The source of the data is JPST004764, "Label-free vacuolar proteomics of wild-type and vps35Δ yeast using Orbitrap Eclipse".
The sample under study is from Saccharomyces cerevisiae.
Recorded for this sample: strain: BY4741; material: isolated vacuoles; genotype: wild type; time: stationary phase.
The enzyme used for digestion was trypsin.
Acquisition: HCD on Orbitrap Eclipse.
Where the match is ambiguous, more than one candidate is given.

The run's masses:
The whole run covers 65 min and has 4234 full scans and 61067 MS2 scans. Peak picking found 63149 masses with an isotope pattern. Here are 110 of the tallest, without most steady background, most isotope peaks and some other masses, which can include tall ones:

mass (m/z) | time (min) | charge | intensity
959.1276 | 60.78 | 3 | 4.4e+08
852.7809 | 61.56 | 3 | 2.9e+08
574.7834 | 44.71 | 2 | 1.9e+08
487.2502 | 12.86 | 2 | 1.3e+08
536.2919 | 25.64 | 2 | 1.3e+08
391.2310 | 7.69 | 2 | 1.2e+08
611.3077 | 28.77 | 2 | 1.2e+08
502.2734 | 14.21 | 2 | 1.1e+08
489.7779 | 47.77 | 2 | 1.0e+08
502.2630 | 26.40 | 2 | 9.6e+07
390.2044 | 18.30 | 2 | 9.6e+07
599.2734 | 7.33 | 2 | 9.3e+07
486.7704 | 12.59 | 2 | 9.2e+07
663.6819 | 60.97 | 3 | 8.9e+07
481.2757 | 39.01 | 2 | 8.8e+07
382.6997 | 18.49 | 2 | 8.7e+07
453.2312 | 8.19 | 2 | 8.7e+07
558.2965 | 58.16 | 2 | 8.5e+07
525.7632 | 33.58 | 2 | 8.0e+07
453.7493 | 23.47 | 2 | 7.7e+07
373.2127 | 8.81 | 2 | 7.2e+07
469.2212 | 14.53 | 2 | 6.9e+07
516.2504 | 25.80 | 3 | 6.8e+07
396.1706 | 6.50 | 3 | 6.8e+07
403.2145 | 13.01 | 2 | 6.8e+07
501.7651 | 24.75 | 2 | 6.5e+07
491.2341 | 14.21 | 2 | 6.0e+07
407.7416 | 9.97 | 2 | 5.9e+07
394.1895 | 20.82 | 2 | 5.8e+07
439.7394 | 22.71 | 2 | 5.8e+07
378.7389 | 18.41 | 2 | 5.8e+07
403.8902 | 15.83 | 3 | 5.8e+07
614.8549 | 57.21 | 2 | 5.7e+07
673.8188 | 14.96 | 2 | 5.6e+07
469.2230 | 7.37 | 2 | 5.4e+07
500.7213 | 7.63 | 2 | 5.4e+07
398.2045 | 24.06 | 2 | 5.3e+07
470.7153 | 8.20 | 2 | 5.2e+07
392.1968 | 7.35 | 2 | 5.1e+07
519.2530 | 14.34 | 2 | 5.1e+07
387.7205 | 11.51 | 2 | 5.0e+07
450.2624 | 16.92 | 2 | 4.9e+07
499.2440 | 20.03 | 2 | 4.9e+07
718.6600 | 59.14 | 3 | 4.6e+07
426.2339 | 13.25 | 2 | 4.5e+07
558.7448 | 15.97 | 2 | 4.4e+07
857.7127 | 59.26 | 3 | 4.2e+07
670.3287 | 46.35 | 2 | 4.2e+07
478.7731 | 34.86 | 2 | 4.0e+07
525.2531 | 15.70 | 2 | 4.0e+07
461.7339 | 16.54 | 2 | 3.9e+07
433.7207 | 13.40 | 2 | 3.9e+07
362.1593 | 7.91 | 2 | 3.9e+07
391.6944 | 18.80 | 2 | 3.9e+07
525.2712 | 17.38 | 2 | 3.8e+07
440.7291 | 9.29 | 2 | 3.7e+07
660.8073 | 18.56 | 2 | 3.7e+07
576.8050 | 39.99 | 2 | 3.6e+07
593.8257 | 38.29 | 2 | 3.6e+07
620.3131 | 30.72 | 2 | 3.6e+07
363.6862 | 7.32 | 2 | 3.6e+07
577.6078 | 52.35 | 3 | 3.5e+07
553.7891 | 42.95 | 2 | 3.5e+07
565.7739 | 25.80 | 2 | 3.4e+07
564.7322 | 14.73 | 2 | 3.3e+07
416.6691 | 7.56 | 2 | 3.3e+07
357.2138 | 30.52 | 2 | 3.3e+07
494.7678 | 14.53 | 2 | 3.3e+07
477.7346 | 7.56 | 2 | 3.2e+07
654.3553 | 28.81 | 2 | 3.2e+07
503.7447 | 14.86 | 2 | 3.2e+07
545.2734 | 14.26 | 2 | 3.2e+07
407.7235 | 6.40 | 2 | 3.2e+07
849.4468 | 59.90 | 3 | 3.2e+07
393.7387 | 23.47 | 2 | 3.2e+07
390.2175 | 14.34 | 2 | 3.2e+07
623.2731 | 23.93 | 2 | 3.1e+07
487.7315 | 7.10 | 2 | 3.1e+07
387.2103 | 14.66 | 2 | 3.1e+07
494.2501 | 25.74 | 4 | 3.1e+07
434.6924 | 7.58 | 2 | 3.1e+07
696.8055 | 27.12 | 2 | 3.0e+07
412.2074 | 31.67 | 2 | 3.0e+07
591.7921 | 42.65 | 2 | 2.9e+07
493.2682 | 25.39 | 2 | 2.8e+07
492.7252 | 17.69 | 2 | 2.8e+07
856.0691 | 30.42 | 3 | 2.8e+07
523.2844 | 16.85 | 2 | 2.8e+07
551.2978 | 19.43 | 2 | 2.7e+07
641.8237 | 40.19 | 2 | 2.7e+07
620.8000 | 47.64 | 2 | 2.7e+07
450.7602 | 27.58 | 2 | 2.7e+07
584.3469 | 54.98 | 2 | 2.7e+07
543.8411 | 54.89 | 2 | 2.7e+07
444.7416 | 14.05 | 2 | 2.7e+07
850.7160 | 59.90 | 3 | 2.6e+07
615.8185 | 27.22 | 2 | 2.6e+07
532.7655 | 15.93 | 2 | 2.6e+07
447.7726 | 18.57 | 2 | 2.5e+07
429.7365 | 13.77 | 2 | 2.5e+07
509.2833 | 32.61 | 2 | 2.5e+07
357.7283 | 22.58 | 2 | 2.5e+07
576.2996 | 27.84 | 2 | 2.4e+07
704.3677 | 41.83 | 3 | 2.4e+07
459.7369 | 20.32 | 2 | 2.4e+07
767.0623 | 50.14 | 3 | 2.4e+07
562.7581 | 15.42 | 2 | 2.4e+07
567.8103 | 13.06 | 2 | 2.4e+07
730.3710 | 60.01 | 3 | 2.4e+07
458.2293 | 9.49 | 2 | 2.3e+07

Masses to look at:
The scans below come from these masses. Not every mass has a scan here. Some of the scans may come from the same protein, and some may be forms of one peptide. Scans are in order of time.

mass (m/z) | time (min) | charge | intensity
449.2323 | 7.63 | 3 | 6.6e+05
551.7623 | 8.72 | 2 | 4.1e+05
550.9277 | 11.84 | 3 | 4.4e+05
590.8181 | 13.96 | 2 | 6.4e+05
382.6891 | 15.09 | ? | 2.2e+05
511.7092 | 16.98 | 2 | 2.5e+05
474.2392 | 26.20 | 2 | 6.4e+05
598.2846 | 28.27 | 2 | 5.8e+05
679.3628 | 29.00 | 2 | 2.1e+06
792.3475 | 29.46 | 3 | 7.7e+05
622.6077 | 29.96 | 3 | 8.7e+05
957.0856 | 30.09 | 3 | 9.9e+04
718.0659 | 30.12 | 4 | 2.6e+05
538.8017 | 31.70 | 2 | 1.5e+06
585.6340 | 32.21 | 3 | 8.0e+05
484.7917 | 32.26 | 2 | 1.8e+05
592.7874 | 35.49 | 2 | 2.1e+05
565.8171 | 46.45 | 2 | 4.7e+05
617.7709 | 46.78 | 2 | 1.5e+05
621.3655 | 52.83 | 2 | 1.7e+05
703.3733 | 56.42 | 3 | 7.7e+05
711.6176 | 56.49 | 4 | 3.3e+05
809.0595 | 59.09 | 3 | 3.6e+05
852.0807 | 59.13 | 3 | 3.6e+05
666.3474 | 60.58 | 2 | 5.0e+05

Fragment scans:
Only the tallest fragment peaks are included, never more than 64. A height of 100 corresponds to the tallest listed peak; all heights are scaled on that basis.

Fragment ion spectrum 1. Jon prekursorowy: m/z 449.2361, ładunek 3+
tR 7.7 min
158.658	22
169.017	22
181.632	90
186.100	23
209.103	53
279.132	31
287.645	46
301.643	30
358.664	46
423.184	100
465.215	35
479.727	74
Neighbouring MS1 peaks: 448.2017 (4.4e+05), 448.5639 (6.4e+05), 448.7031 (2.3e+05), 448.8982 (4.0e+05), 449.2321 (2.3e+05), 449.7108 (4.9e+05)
Possible identities:
- HAQQHNELQLK [high]
Source protein: Serine/threonine-protein kinase TOR2 (TOR2, P32600)
Fragment annotation:
209.103 b2
465.215 b4
301.643 b5^2
358.664 b6^2
423.184 b7^2
479.727 b8^2

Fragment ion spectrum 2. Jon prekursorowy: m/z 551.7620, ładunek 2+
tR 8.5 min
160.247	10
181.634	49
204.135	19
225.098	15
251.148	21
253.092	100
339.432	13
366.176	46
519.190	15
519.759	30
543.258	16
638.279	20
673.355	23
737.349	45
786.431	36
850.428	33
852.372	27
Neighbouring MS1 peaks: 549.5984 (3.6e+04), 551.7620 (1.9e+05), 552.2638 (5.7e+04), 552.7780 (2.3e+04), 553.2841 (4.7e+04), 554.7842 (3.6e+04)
Possible identities:
- DHLVESAM(+15.99)GK [fairly high]
Source protein: 3-ketoacyl-CoA thiolase, peroxisomal (POT1, P27796)
Fragment annotation:
204.135 y2
638.279 y6
737.349 y7
850.428 y8
253.092 b2
366.176 b3
786.431 y8-64
225.098 a2
519.759 precursor-64^2
251.148 internal-HL

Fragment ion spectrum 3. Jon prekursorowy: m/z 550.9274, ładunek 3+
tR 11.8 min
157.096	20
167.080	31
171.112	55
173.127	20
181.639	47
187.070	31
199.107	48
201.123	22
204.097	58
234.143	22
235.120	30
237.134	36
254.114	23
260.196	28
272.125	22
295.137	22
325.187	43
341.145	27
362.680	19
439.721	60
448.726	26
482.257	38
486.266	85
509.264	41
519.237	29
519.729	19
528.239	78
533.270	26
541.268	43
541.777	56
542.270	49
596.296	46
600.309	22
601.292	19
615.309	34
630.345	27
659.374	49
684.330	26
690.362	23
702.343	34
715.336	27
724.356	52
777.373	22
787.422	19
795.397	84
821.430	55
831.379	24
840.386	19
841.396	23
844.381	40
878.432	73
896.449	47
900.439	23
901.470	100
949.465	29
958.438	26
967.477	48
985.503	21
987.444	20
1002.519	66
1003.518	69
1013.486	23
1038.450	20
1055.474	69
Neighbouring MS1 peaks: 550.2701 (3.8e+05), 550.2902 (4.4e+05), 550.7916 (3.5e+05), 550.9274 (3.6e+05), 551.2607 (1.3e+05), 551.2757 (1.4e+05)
Possible identities:
- PSSPLNPNEDTQHSK [high]
Source protein: ERAD-associated E3 ubiquitin-protein ligase component HRD3 (HRD3, Q05787)
Fragment annotation:
234.143 y2
600.309 y5
715.336 y6
844.381 y7
958.438 y8
1055.474 y9
528.239 y9^2
777.373 y14^2
272.125 b3
482.257 b5
596.296 b6
1038.450 y9-17
519.237 y9-18^2
519.729 y9-17^2
167.080 b2-18
254.114 b3-18
157.096 a2
325.187 internal-PLN
341.145 internal-PNE

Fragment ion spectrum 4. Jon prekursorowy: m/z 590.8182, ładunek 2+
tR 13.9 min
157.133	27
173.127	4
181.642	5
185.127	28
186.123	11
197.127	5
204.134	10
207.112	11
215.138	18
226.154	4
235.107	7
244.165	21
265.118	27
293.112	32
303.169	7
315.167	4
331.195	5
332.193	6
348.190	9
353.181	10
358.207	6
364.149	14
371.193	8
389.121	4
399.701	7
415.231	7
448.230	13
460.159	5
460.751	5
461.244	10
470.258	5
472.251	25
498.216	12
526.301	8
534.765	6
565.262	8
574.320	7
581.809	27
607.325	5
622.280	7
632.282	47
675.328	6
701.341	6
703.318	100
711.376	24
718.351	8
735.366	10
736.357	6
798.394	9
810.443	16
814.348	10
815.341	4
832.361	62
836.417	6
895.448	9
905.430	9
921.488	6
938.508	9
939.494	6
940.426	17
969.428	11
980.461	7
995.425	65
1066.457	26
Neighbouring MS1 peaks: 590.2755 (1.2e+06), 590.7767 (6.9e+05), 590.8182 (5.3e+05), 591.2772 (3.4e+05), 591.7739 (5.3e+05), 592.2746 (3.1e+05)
Possible identities:
- ELQVHEIQGK [high]
Source protein: Protoplast secreted protein 2 (PST2, Q12335)
Fragment annotation:
204.134 y2
332.193 y3
574.320 y5
711.376 y6
810.443 y7
938.508 y8
526.301 y9^2
371.193 b3
470.258 b4
607.325 b5
736.357 b6
186.123 y2-18
315.167 y3-17
921.488 y8-17
460.751 y8-18^2
461.244 y8-17^2
353.181 b3-18
718.351 b6-18
215.138 a2
581.809 precursor-18^2

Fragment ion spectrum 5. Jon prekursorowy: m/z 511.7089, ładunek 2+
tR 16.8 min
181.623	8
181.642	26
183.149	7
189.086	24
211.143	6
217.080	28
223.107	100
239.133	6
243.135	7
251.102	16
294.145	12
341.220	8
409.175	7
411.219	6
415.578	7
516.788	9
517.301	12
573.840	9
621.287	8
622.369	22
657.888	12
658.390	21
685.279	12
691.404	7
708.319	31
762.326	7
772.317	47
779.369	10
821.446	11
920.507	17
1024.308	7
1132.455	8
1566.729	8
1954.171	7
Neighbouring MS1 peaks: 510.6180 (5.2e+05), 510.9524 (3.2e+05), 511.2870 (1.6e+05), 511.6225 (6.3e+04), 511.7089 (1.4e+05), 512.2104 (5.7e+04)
Possible identities:
- SYSFEDM(+15.99)K [high]
Source protein: Thiosulfate:glutathione sulfurtransferase (RDL1, Q12305)
Fragment annotation:
294.145 y2
409.175 y3
685.279 y5
772.317 y6
251.102 b2
621.287 y5-64
708.319 y6-64
223.107 a2

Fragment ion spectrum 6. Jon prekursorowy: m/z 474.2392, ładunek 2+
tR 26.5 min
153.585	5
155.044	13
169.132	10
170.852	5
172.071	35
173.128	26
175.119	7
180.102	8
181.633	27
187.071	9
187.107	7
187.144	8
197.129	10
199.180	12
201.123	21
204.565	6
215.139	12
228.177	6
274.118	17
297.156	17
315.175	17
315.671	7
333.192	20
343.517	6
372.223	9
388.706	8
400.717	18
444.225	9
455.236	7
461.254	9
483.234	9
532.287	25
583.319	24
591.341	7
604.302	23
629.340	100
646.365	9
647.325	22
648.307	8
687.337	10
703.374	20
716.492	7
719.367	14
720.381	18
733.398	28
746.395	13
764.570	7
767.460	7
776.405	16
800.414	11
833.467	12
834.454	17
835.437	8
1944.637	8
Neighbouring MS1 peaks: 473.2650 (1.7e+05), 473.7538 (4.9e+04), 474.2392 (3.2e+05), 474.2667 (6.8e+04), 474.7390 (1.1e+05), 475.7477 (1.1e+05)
Possible identities:
- GNFPAQWK [high]
Source protein: Protoplast secreted protein 2 (PST2, Q12335)
Fragment annotation:
333.192 y2
461.254 y3
532.287 y4
629.340 y5
315.175 y5^2
776.405 y6
388.706 y6^2
172.071 b2
444.225 y3-17
155.044 b2-17
297.156 internal-PAQ
483.234 internal-PAQW

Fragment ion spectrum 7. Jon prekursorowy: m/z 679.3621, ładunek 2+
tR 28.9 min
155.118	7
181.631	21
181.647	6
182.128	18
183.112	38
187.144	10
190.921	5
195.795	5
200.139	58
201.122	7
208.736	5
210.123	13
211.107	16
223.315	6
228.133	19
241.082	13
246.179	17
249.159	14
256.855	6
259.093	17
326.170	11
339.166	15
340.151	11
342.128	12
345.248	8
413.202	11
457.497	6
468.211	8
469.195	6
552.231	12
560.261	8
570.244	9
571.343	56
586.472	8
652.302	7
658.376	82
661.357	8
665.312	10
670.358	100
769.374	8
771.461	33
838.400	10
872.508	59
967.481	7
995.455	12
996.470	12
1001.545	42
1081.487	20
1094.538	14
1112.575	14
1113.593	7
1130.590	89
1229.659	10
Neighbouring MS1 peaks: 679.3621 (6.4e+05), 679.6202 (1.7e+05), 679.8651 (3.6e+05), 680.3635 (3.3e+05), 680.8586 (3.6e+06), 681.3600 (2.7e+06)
Possible identities:
- QVEETLSPEVVK [high]
Source protein: Protoplast secreted protein 2 (PST2, Q12335)
Fragment annotation:
246.179 y2
345.248 y3
571.343 y5
658.376 y6
771.461 y7
872.508 y8
1001.545 y9
1130.590 y10
1229.659 y11
228.133 b2
1112.575 y10-18
210.123 b2-18
211.107 b2-17
339.166 b3-18
340.151 b3-17
468.211 b4-18
469.195 b4-17
570.244 b5-17
769.374 b7-18
995.455 b9-18
1094.538 b10-18
200.139 a2
670.358 precursor-18^2
183.112 internal-LS-18
201.122 internal-LS
241.082 internal-EE-18
259.093 internal-EE
326.170 internal-PEV
413.202 internal-SPEV

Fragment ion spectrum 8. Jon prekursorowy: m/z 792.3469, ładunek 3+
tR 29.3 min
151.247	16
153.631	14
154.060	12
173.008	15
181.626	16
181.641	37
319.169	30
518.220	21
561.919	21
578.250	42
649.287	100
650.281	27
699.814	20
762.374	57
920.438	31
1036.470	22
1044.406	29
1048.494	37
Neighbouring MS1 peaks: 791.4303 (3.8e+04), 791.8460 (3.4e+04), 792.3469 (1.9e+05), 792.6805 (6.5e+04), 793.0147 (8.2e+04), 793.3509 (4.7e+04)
Possible identities:
- TNM(+15.99)DEVHGGSPWGAGTIAGSDGSR [fairly high]
Source protein: Protoplast secreted protein 2 (PST2, Q12335)
Fragment annotation:
319.169 y3
578.250 y6
649.287 y7
762.374 y8
920.438 y10
1048.494 y12
1044.406 b10

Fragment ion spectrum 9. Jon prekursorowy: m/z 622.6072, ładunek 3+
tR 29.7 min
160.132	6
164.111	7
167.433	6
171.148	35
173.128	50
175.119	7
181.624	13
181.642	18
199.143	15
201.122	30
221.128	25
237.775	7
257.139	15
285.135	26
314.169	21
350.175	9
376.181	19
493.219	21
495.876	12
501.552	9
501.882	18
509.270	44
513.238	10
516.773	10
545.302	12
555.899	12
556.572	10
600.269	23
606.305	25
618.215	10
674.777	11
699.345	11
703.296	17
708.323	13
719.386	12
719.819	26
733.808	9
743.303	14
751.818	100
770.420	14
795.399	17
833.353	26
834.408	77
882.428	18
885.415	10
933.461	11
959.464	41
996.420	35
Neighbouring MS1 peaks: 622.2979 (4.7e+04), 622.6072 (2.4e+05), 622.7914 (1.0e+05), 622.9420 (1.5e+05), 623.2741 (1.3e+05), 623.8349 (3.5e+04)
Possible identities:
- SLYPGSM(+15.99)NDWVSHGGDK [high]
Source protein: Thiosulfate:glutathione sulfurtransferase (RDL1, Q12305)
Fragment annotation:
376.181 y4
513.238 y5
600.269 y6
699.345 y7
350.175 y7^2
885.415 y8
674.777 y12^2
703.296 y13^2
751.818 y14^2
833.353 y15^2
555.899 y15^3
201.122 b2
719.819 y14-64^2
743.303 y14-17^2
173.128 a2
618.215 internal-PGSM(+15.99)ND

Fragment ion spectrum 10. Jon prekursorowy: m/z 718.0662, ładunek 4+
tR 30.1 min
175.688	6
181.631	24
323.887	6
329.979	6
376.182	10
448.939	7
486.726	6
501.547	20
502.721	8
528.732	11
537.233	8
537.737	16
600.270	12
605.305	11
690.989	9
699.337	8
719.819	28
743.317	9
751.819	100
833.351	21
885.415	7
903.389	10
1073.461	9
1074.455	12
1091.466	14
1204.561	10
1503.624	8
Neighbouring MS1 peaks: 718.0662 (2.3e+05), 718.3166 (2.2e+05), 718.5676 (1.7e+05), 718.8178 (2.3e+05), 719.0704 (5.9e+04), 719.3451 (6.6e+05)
Compared with scan 9, this peptide measures about 1003.44 Da heavier. Recurring here: scan 9's y4, y6, y7, y8, y14^2 and y15^2. Moved by the same mass: that scan's b2 to 1204.561 (b12 here).
Possible identities:
- VASSHGYSNTSLYPGSM(+15.99)NDWVSHGGDK [fairly high]
Source protein: Thiosulfate:glutathione sulfurtransferase (RDL1, Q12305)
Fragment annotation:
376.182 y4
600.270 y6
699.337 y7
885.415 y8
751.819 y14^2
501.547 y14^3
833.351 y15^2
903.389 b9
502.721 b10^2
1091.466 b11
1204.561 b12
719.819 y14-64^2
1073.461 b11-18
1074.455 b11-17
537.233 b11-18^2

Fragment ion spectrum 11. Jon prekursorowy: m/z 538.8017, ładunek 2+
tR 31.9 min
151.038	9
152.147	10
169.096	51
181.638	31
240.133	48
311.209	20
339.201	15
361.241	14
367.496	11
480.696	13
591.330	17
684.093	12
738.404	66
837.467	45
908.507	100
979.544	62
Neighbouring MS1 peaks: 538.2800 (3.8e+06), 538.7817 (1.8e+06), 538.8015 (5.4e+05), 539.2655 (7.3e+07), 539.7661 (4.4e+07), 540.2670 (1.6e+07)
Possible identities:
- PAAVFTETLK [high]
Source protein: Large ribosomal subunit protein uL4A (RPL4A, P10664)
Fragment annotation:
361.241 y3
591.330 y5
738.404 y6
837.467 y7
908.507 y8
979.544 y9
169.096 b2
240.133 b3
339.201 b4

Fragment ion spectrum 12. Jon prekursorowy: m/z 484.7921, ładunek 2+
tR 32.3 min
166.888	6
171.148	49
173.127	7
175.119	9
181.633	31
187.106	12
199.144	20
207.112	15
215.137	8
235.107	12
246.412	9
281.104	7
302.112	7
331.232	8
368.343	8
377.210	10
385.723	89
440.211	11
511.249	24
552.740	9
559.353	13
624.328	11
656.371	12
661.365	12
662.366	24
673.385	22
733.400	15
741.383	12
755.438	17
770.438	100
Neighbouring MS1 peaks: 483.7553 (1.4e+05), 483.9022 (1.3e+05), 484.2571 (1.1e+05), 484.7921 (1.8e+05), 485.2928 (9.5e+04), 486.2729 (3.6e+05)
Possible identities:
- VVPNLDAIK [high]
Source protein: 5-methyltetrahydropteroyltriglutamate--homocysteine methyltransferase (MET6, P05694)
Fragment annotation:
331.232 y3
673.385 y6
770.438 y7
385.723 y7^2
199.144 b2
377.210 y7-17^2
171.148 a2
440.211 internal-PNLD
511.249 internal-PNLDA

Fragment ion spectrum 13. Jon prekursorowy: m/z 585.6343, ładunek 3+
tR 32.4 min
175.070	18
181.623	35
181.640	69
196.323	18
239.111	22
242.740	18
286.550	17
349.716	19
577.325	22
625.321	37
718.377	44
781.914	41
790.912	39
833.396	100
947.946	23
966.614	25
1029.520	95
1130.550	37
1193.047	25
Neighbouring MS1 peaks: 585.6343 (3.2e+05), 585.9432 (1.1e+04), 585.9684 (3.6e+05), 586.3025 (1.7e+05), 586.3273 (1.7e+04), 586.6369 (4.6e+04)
Possible identities:
- SSSLLHTPVDLNNETK [fairly high]
Source protein: 5-methyltetrahydropteroyltriglutamate--homocysteine methyltransferase (MET6, P05694)
Fragment annotation:
718.377 y6
833.396 y7
1029.520 y9
1130.550 y10
790.912 y14^2
175.070 b2
625.321 b6
781.914 y14-18^2
239.111 internal-HT

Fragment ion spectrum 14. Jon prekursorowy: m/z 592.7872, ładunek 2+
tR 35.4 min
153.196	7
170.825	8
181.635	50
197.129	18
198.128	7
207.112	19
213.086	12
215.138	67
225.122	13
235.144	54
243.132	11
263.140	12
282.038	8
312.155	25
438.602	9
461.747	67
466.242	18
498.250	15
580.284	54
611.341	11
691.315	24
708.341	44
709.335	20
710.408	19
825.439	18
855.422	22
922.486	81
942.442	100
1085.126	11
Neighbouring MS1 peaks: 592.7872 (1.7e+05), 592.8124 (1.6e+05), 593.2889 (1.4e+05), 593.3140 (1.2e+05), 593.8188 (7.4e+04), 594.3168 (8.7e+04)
Possible identities:
- EISFQNSFGR [high]
Source protein: Serine/threonine-protein kinase TOR2 (TOR2, P32600)
Fragment annotation:
466.242 y4
580.284 y5
708.341 y6
855.422 y7
942.442 y8
243.132 b2
691.315 y6-17
225.122 b2-18
312.155 b3-18
215.138 a2

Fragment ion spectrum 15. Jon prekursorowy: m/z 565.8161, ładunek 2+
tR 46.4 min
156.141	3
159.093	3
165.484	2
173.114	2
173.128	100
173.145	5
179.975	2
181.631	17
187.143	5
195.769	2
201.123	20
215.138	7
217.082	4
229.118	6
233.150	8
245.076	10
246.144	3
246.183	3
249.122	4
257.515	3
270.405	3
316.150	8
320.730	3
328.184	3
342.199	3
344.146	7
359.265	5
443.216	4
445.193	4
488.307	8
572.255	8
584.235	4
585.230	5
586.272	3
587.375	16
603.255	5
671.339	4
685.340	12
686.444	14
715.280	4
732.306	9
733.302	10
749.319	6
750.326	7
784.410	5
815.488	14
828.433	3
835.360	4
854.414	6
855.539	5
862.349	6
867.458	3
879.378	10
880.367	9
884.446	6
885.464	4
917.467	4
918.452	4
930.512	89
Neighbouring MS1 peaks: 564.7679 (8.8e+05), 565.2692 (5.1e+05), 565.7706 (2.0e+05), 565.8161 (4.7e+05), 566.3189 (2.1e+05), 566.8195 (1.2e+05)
Possible identities:
- SIDEVVELVK [high]
Source protein: D-arabinono-1,4-lactone oxidase (ALO1, P54783)
Fragment annotation:
246.183 y2
359.265 y3
488.307 y4
587.375 y5
686.444 y6
815.488 y7
930.512 y8
201.123 b2
316.150 b3
445.193 b4
885.464 b8
173.128 a2
217.082 internal-DE-28
229.118 internal-ID
245.076 internal-DE
328.184 internal-EVV
342.199 internal-VEL
344.146 internal-DEV
443.216 internal-DEVV

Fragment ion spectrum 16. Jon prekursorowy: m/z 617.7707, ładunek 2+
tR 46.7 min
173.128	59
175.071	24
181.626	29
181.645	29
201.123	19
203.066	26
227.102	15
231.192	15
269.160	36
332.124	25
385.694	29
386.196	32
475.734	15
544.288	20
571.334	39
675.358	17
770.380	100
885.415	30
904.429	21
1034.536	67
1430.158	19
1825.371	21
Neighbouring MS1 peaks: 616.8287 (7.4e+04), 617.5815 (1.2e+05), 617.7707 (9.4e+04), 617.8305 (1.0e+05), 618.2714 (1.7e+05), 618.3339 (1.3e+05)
Possible identities:
- DSFDPEFQHL [high]
Source protein: Chorismate synthase ARO2 (ARO2, P28777)
Fragment annotation:
269.160 y2
544.288 y4
770.380 y6
385.694 y6^2
885.415 y7
203.066 b2
332.124 b3-18
175.071 a2
227.102 internal-PE

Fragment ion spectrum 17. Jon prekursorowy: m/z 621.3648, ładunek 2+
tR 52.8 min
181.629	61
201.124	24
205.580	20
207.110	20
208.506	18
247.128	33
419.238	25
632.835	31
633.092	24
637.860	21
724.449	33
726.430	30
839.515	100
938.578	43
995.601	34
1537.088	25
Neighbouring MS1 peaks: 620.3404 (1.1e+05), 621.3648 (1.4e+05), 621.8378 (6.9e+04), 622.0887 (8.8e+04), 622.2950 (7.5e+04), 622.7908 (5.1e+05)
Possible identities:
- YVRPPIIVGDL [high]
Source protein: 5-methyltetrahydropteroyltriglutamate--homocysteine methyltransferase (MET6, P05694)
Fragment annotation:
247.128 y2
419.238 b3
726.430 b6
839.515 b7
938.578 b8
995.601 b9

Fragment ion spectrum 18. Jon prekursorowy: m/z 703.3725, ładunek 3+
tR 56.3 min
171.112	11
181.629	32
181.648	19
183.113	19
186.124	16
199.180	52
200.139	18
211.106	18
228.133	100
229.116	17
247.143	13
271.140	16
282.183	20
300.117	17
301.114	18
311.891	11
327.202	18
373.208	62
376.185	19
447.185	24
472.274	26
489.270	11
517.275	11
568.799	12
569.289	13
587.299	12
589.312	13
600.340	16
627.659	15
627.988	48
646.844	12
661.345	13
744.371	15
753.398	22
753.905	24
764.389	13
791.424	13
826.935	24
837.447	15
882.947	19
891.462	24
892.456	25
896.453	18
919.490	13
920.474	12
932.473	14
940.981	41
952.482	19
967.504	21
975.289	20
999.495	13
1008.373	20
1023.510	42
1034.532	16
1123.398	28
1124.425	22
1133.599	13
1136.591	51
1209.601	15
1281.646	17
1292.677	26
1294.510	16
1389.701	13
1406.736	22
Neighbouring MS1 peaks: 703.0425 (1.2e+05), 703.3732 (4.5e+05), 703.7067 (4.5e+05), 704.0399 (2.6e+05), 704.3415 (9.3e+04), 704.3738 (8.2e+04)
Possible identities:
- INVEFVNGVIADHIDVPEK [high]
Source protein: Vacuolar protein sorting-associated protein IST1 (IST1, P53843)
Fragment annotation:
373.208 y3
472.274 y4
587.299 y5
837.447 y7
952.482 y8
1023.510 y9
1136.591 y10
568.799 y10^2
1292.677 y12
646.844 y12^2
1406.736 y13
753.398 y14^2
826.935 y15^2
891.462 y16^2
940.981 y17^2
627.659 y17^3
228.133 b2
327.202 b3
569.289 y5-18
1389.701 y13-17
882.947 y16-17^2
932.473 y17-17^2
211.106 b2-17
200.139 a2
229.116 internal-VE
247.143 internal-FV
271.140 internal-VNG
376.185 internal-VEF
753.905 y14^2 M+1

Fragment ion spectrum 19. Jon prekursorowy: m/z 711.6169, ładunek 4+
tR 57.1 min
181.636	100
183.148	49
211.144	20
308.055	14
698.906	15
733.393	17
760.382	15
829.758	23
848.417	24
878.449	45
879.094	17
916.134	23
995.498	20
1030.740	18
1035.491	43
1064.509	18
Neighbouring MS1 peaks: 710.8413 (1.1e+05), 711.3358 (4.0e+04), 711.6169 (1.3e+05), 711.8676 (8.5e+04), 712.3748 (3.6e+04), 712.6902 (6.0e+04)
Possible identities: unknown

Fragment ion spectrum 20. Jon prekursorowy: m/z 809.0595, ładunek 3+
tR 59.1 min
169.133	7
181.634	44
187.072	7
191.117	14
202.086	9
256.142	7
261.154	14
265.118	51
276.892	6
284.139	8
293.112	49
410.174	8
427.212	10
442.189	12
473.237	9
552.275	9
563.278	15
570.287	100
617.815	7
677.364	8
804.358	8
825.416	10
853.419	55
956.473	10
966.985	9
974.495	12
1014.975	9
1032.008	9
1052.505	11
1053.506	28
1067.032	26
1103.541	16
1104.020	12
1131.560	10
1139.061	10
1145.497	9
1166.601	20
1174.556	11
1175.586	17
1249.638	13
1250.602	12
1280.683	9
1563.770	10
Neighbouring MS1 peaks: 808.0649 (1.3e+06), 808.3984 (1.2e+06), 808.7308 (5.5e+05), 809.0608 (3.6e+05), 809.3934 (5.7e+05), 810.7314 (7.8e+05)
Possible identities:
- YEANSSLEDHILSLPWPPDGGK [fairly high]
Source protein: Palmitoyltransferase PFA4 (PFA4, Q12006)
Fragment annotation:
261.154 y3
473.237 y5
570.287 y6
853.419 y8
427.212 y8^2
1166.601 y11
974.495 y18^2
1067.032 y20^2
1131.560 y21^2
293.112 b2
552.275 y6-18
265.118 a2
256.142 internal-PW-28
284.139 internal-PW

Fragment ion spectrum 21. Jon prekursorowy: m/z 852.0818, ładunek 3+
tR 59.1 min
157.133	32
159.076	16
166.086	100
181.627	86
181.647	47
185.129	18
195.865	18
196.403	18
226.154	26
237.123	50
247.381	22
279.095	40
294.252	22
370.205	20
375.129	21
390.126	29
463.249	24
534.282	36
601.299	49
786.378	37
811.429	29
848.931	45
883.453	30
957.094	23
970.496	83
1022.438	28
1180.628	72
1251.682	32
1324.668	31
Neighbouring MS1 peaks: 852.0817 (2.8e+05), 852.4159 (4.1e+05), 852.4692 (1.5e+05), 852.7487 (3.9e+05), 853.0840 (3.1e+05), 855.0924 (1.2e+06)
Possible identities:
- ALGGAPKPDYPIATQDTLTEYDAF [fairly high]
Source protein: Protoplast secreted protein 2 (PST2, Q12335)
Fragment annotation:
166.086 y1
237.123 y2
185.129 b2
370.205 b5
970.496 b10
534.282 b11^2
1180.628 b12
1251.682 b13
848.931 b17^2
157.133 a2
226.154 internal-PK
279.095 internal-DY
601.299 internal-PKPDY

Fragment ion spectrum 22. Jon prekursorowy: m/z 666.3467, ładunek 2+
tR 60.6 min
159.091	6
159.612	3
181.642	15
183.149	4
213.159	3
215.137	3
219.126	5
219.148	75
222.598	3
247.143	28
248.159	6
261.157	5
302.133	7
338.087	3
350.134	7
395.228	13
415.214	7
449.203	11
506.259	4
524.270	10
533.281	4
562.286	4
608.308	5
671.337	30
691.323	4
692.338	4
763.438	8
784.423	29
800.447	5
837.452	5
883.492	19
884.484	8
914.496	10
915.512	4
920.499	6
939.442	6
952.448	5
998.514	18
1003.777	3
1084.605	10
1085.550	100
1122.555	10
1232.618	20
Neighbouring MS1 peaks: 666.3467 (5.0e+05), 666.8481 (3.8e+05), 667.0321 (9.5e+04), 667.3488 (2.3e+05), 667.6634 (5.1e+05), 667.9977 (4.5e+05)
Possible identities:
- VFSDVLFEFTK [high]
Source protein: Nucleoporin NUP192 (NUP192, P47054)
Fragment annotation:
248.159 y2
395.228 y3
524.270 y4
671.337 y5
784.423 y6
883.492 y7
998.514 y8
1085.550 y9
1232.618 y10
247.143 b2
449.203 b4
506.259 y4-18
219.148 a2
213.159 internal-VL
261.157 internal-LF
302.133 internal-SDV
350.134 internal-FSD
415.214 internal-SDVL

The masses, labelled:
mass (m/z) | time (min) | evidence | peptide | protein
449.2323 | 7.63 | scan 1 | HAQQHNELQLK | TOR2
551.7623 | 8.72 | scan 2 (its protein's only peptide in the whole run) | DHLVESAM(+15.99)GK | POT1 (rests on one peptide)
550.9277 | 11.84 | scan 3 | PSSPLNPNEDTQHSK | HRD3
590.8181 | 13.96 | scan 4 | ELQVHEIQGK | PST2
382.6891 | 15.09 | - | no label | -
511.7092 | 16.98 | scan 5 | SYSFEDM(+15.99)K | RDL1
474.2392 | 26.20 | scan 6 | GNFPAQWK | PST2
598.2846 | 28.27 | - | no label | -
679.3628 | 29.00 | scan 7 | QVEETLSPEVVK | PST2
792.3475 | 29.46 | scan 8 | TNM(+15.99)DEVHGGSPWGAGTIAGSDGSR | PST2
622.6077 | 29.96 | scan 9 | SLYPGSM(+15.99)NDWVSHGGDK | RDL1
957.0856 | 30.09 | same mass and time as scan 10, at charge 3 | VASSHGYSNTSLYPGSM(+15.99)NDWVSHGGDK | RDL1
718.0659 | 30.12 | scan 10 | VASSHGYSNTSLYPGSM(+15.99)NDWVSHGGDK | RDL1
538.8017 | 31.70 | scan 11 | PAAVFTETLK | RPL4A
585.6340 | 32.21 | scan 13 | SSSLLHTPVDLNNETK | MET6
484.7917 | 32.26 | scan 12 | VVPNLDAIK | MET6
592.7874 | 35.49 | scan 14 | EISFQNSFGR | TOR2
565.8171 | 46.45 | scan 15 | SIDEVVELVK | ALO1
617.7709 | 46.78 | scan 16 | DSFDPEFQHL | ARO2
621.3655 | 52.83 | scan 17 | YVRPPIIVGDL | MET6
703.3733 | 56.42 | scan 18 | INVEFVNGVIADHIDVPEK | IST1
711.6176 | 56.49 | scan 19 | no label | -
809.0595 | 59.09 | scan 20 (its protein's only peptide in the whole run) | YEANSSLEDHILSLPWPPDGGK | PFA4 (rests on one peptide)
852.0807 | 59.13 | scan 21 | ALGGAPKPDYPIATQDTLTEYDAF | PST2
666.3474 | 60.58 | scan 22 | VFSDVLFEFTK | NUP192

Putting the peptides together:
- Scans 1 and 14: 2 peptides of Serine/threonine-protein kinase TOR2 (TOR2, P32600). These scans cover residues 1391-1401 and 2007-2016 of its 2474 residues.
- Scans 4, 6, 7, 8 and 21: 5 peptides of Protoplast secreted protein 2 (PST2, Q12335). These scans cover residues 37-72, 81-88, 151-174 and 180-189 of its 198 residues.
- Scans 5, 9 and 10: 3 peptides of Thiosulfate:glutathione sulfurtransferase (RDL1, Q12305). These scans cover residues 24-31 and 110-136 of its 139 residues.
- Scans 12, 13 and 17: 3 peptides of 5-methyltetrahydropteroyltriglutamate--homocysteine methyltransferase (MET6, P05694). These scans cover residues 256-264, 334-349 and 529-539 of its 767 residues.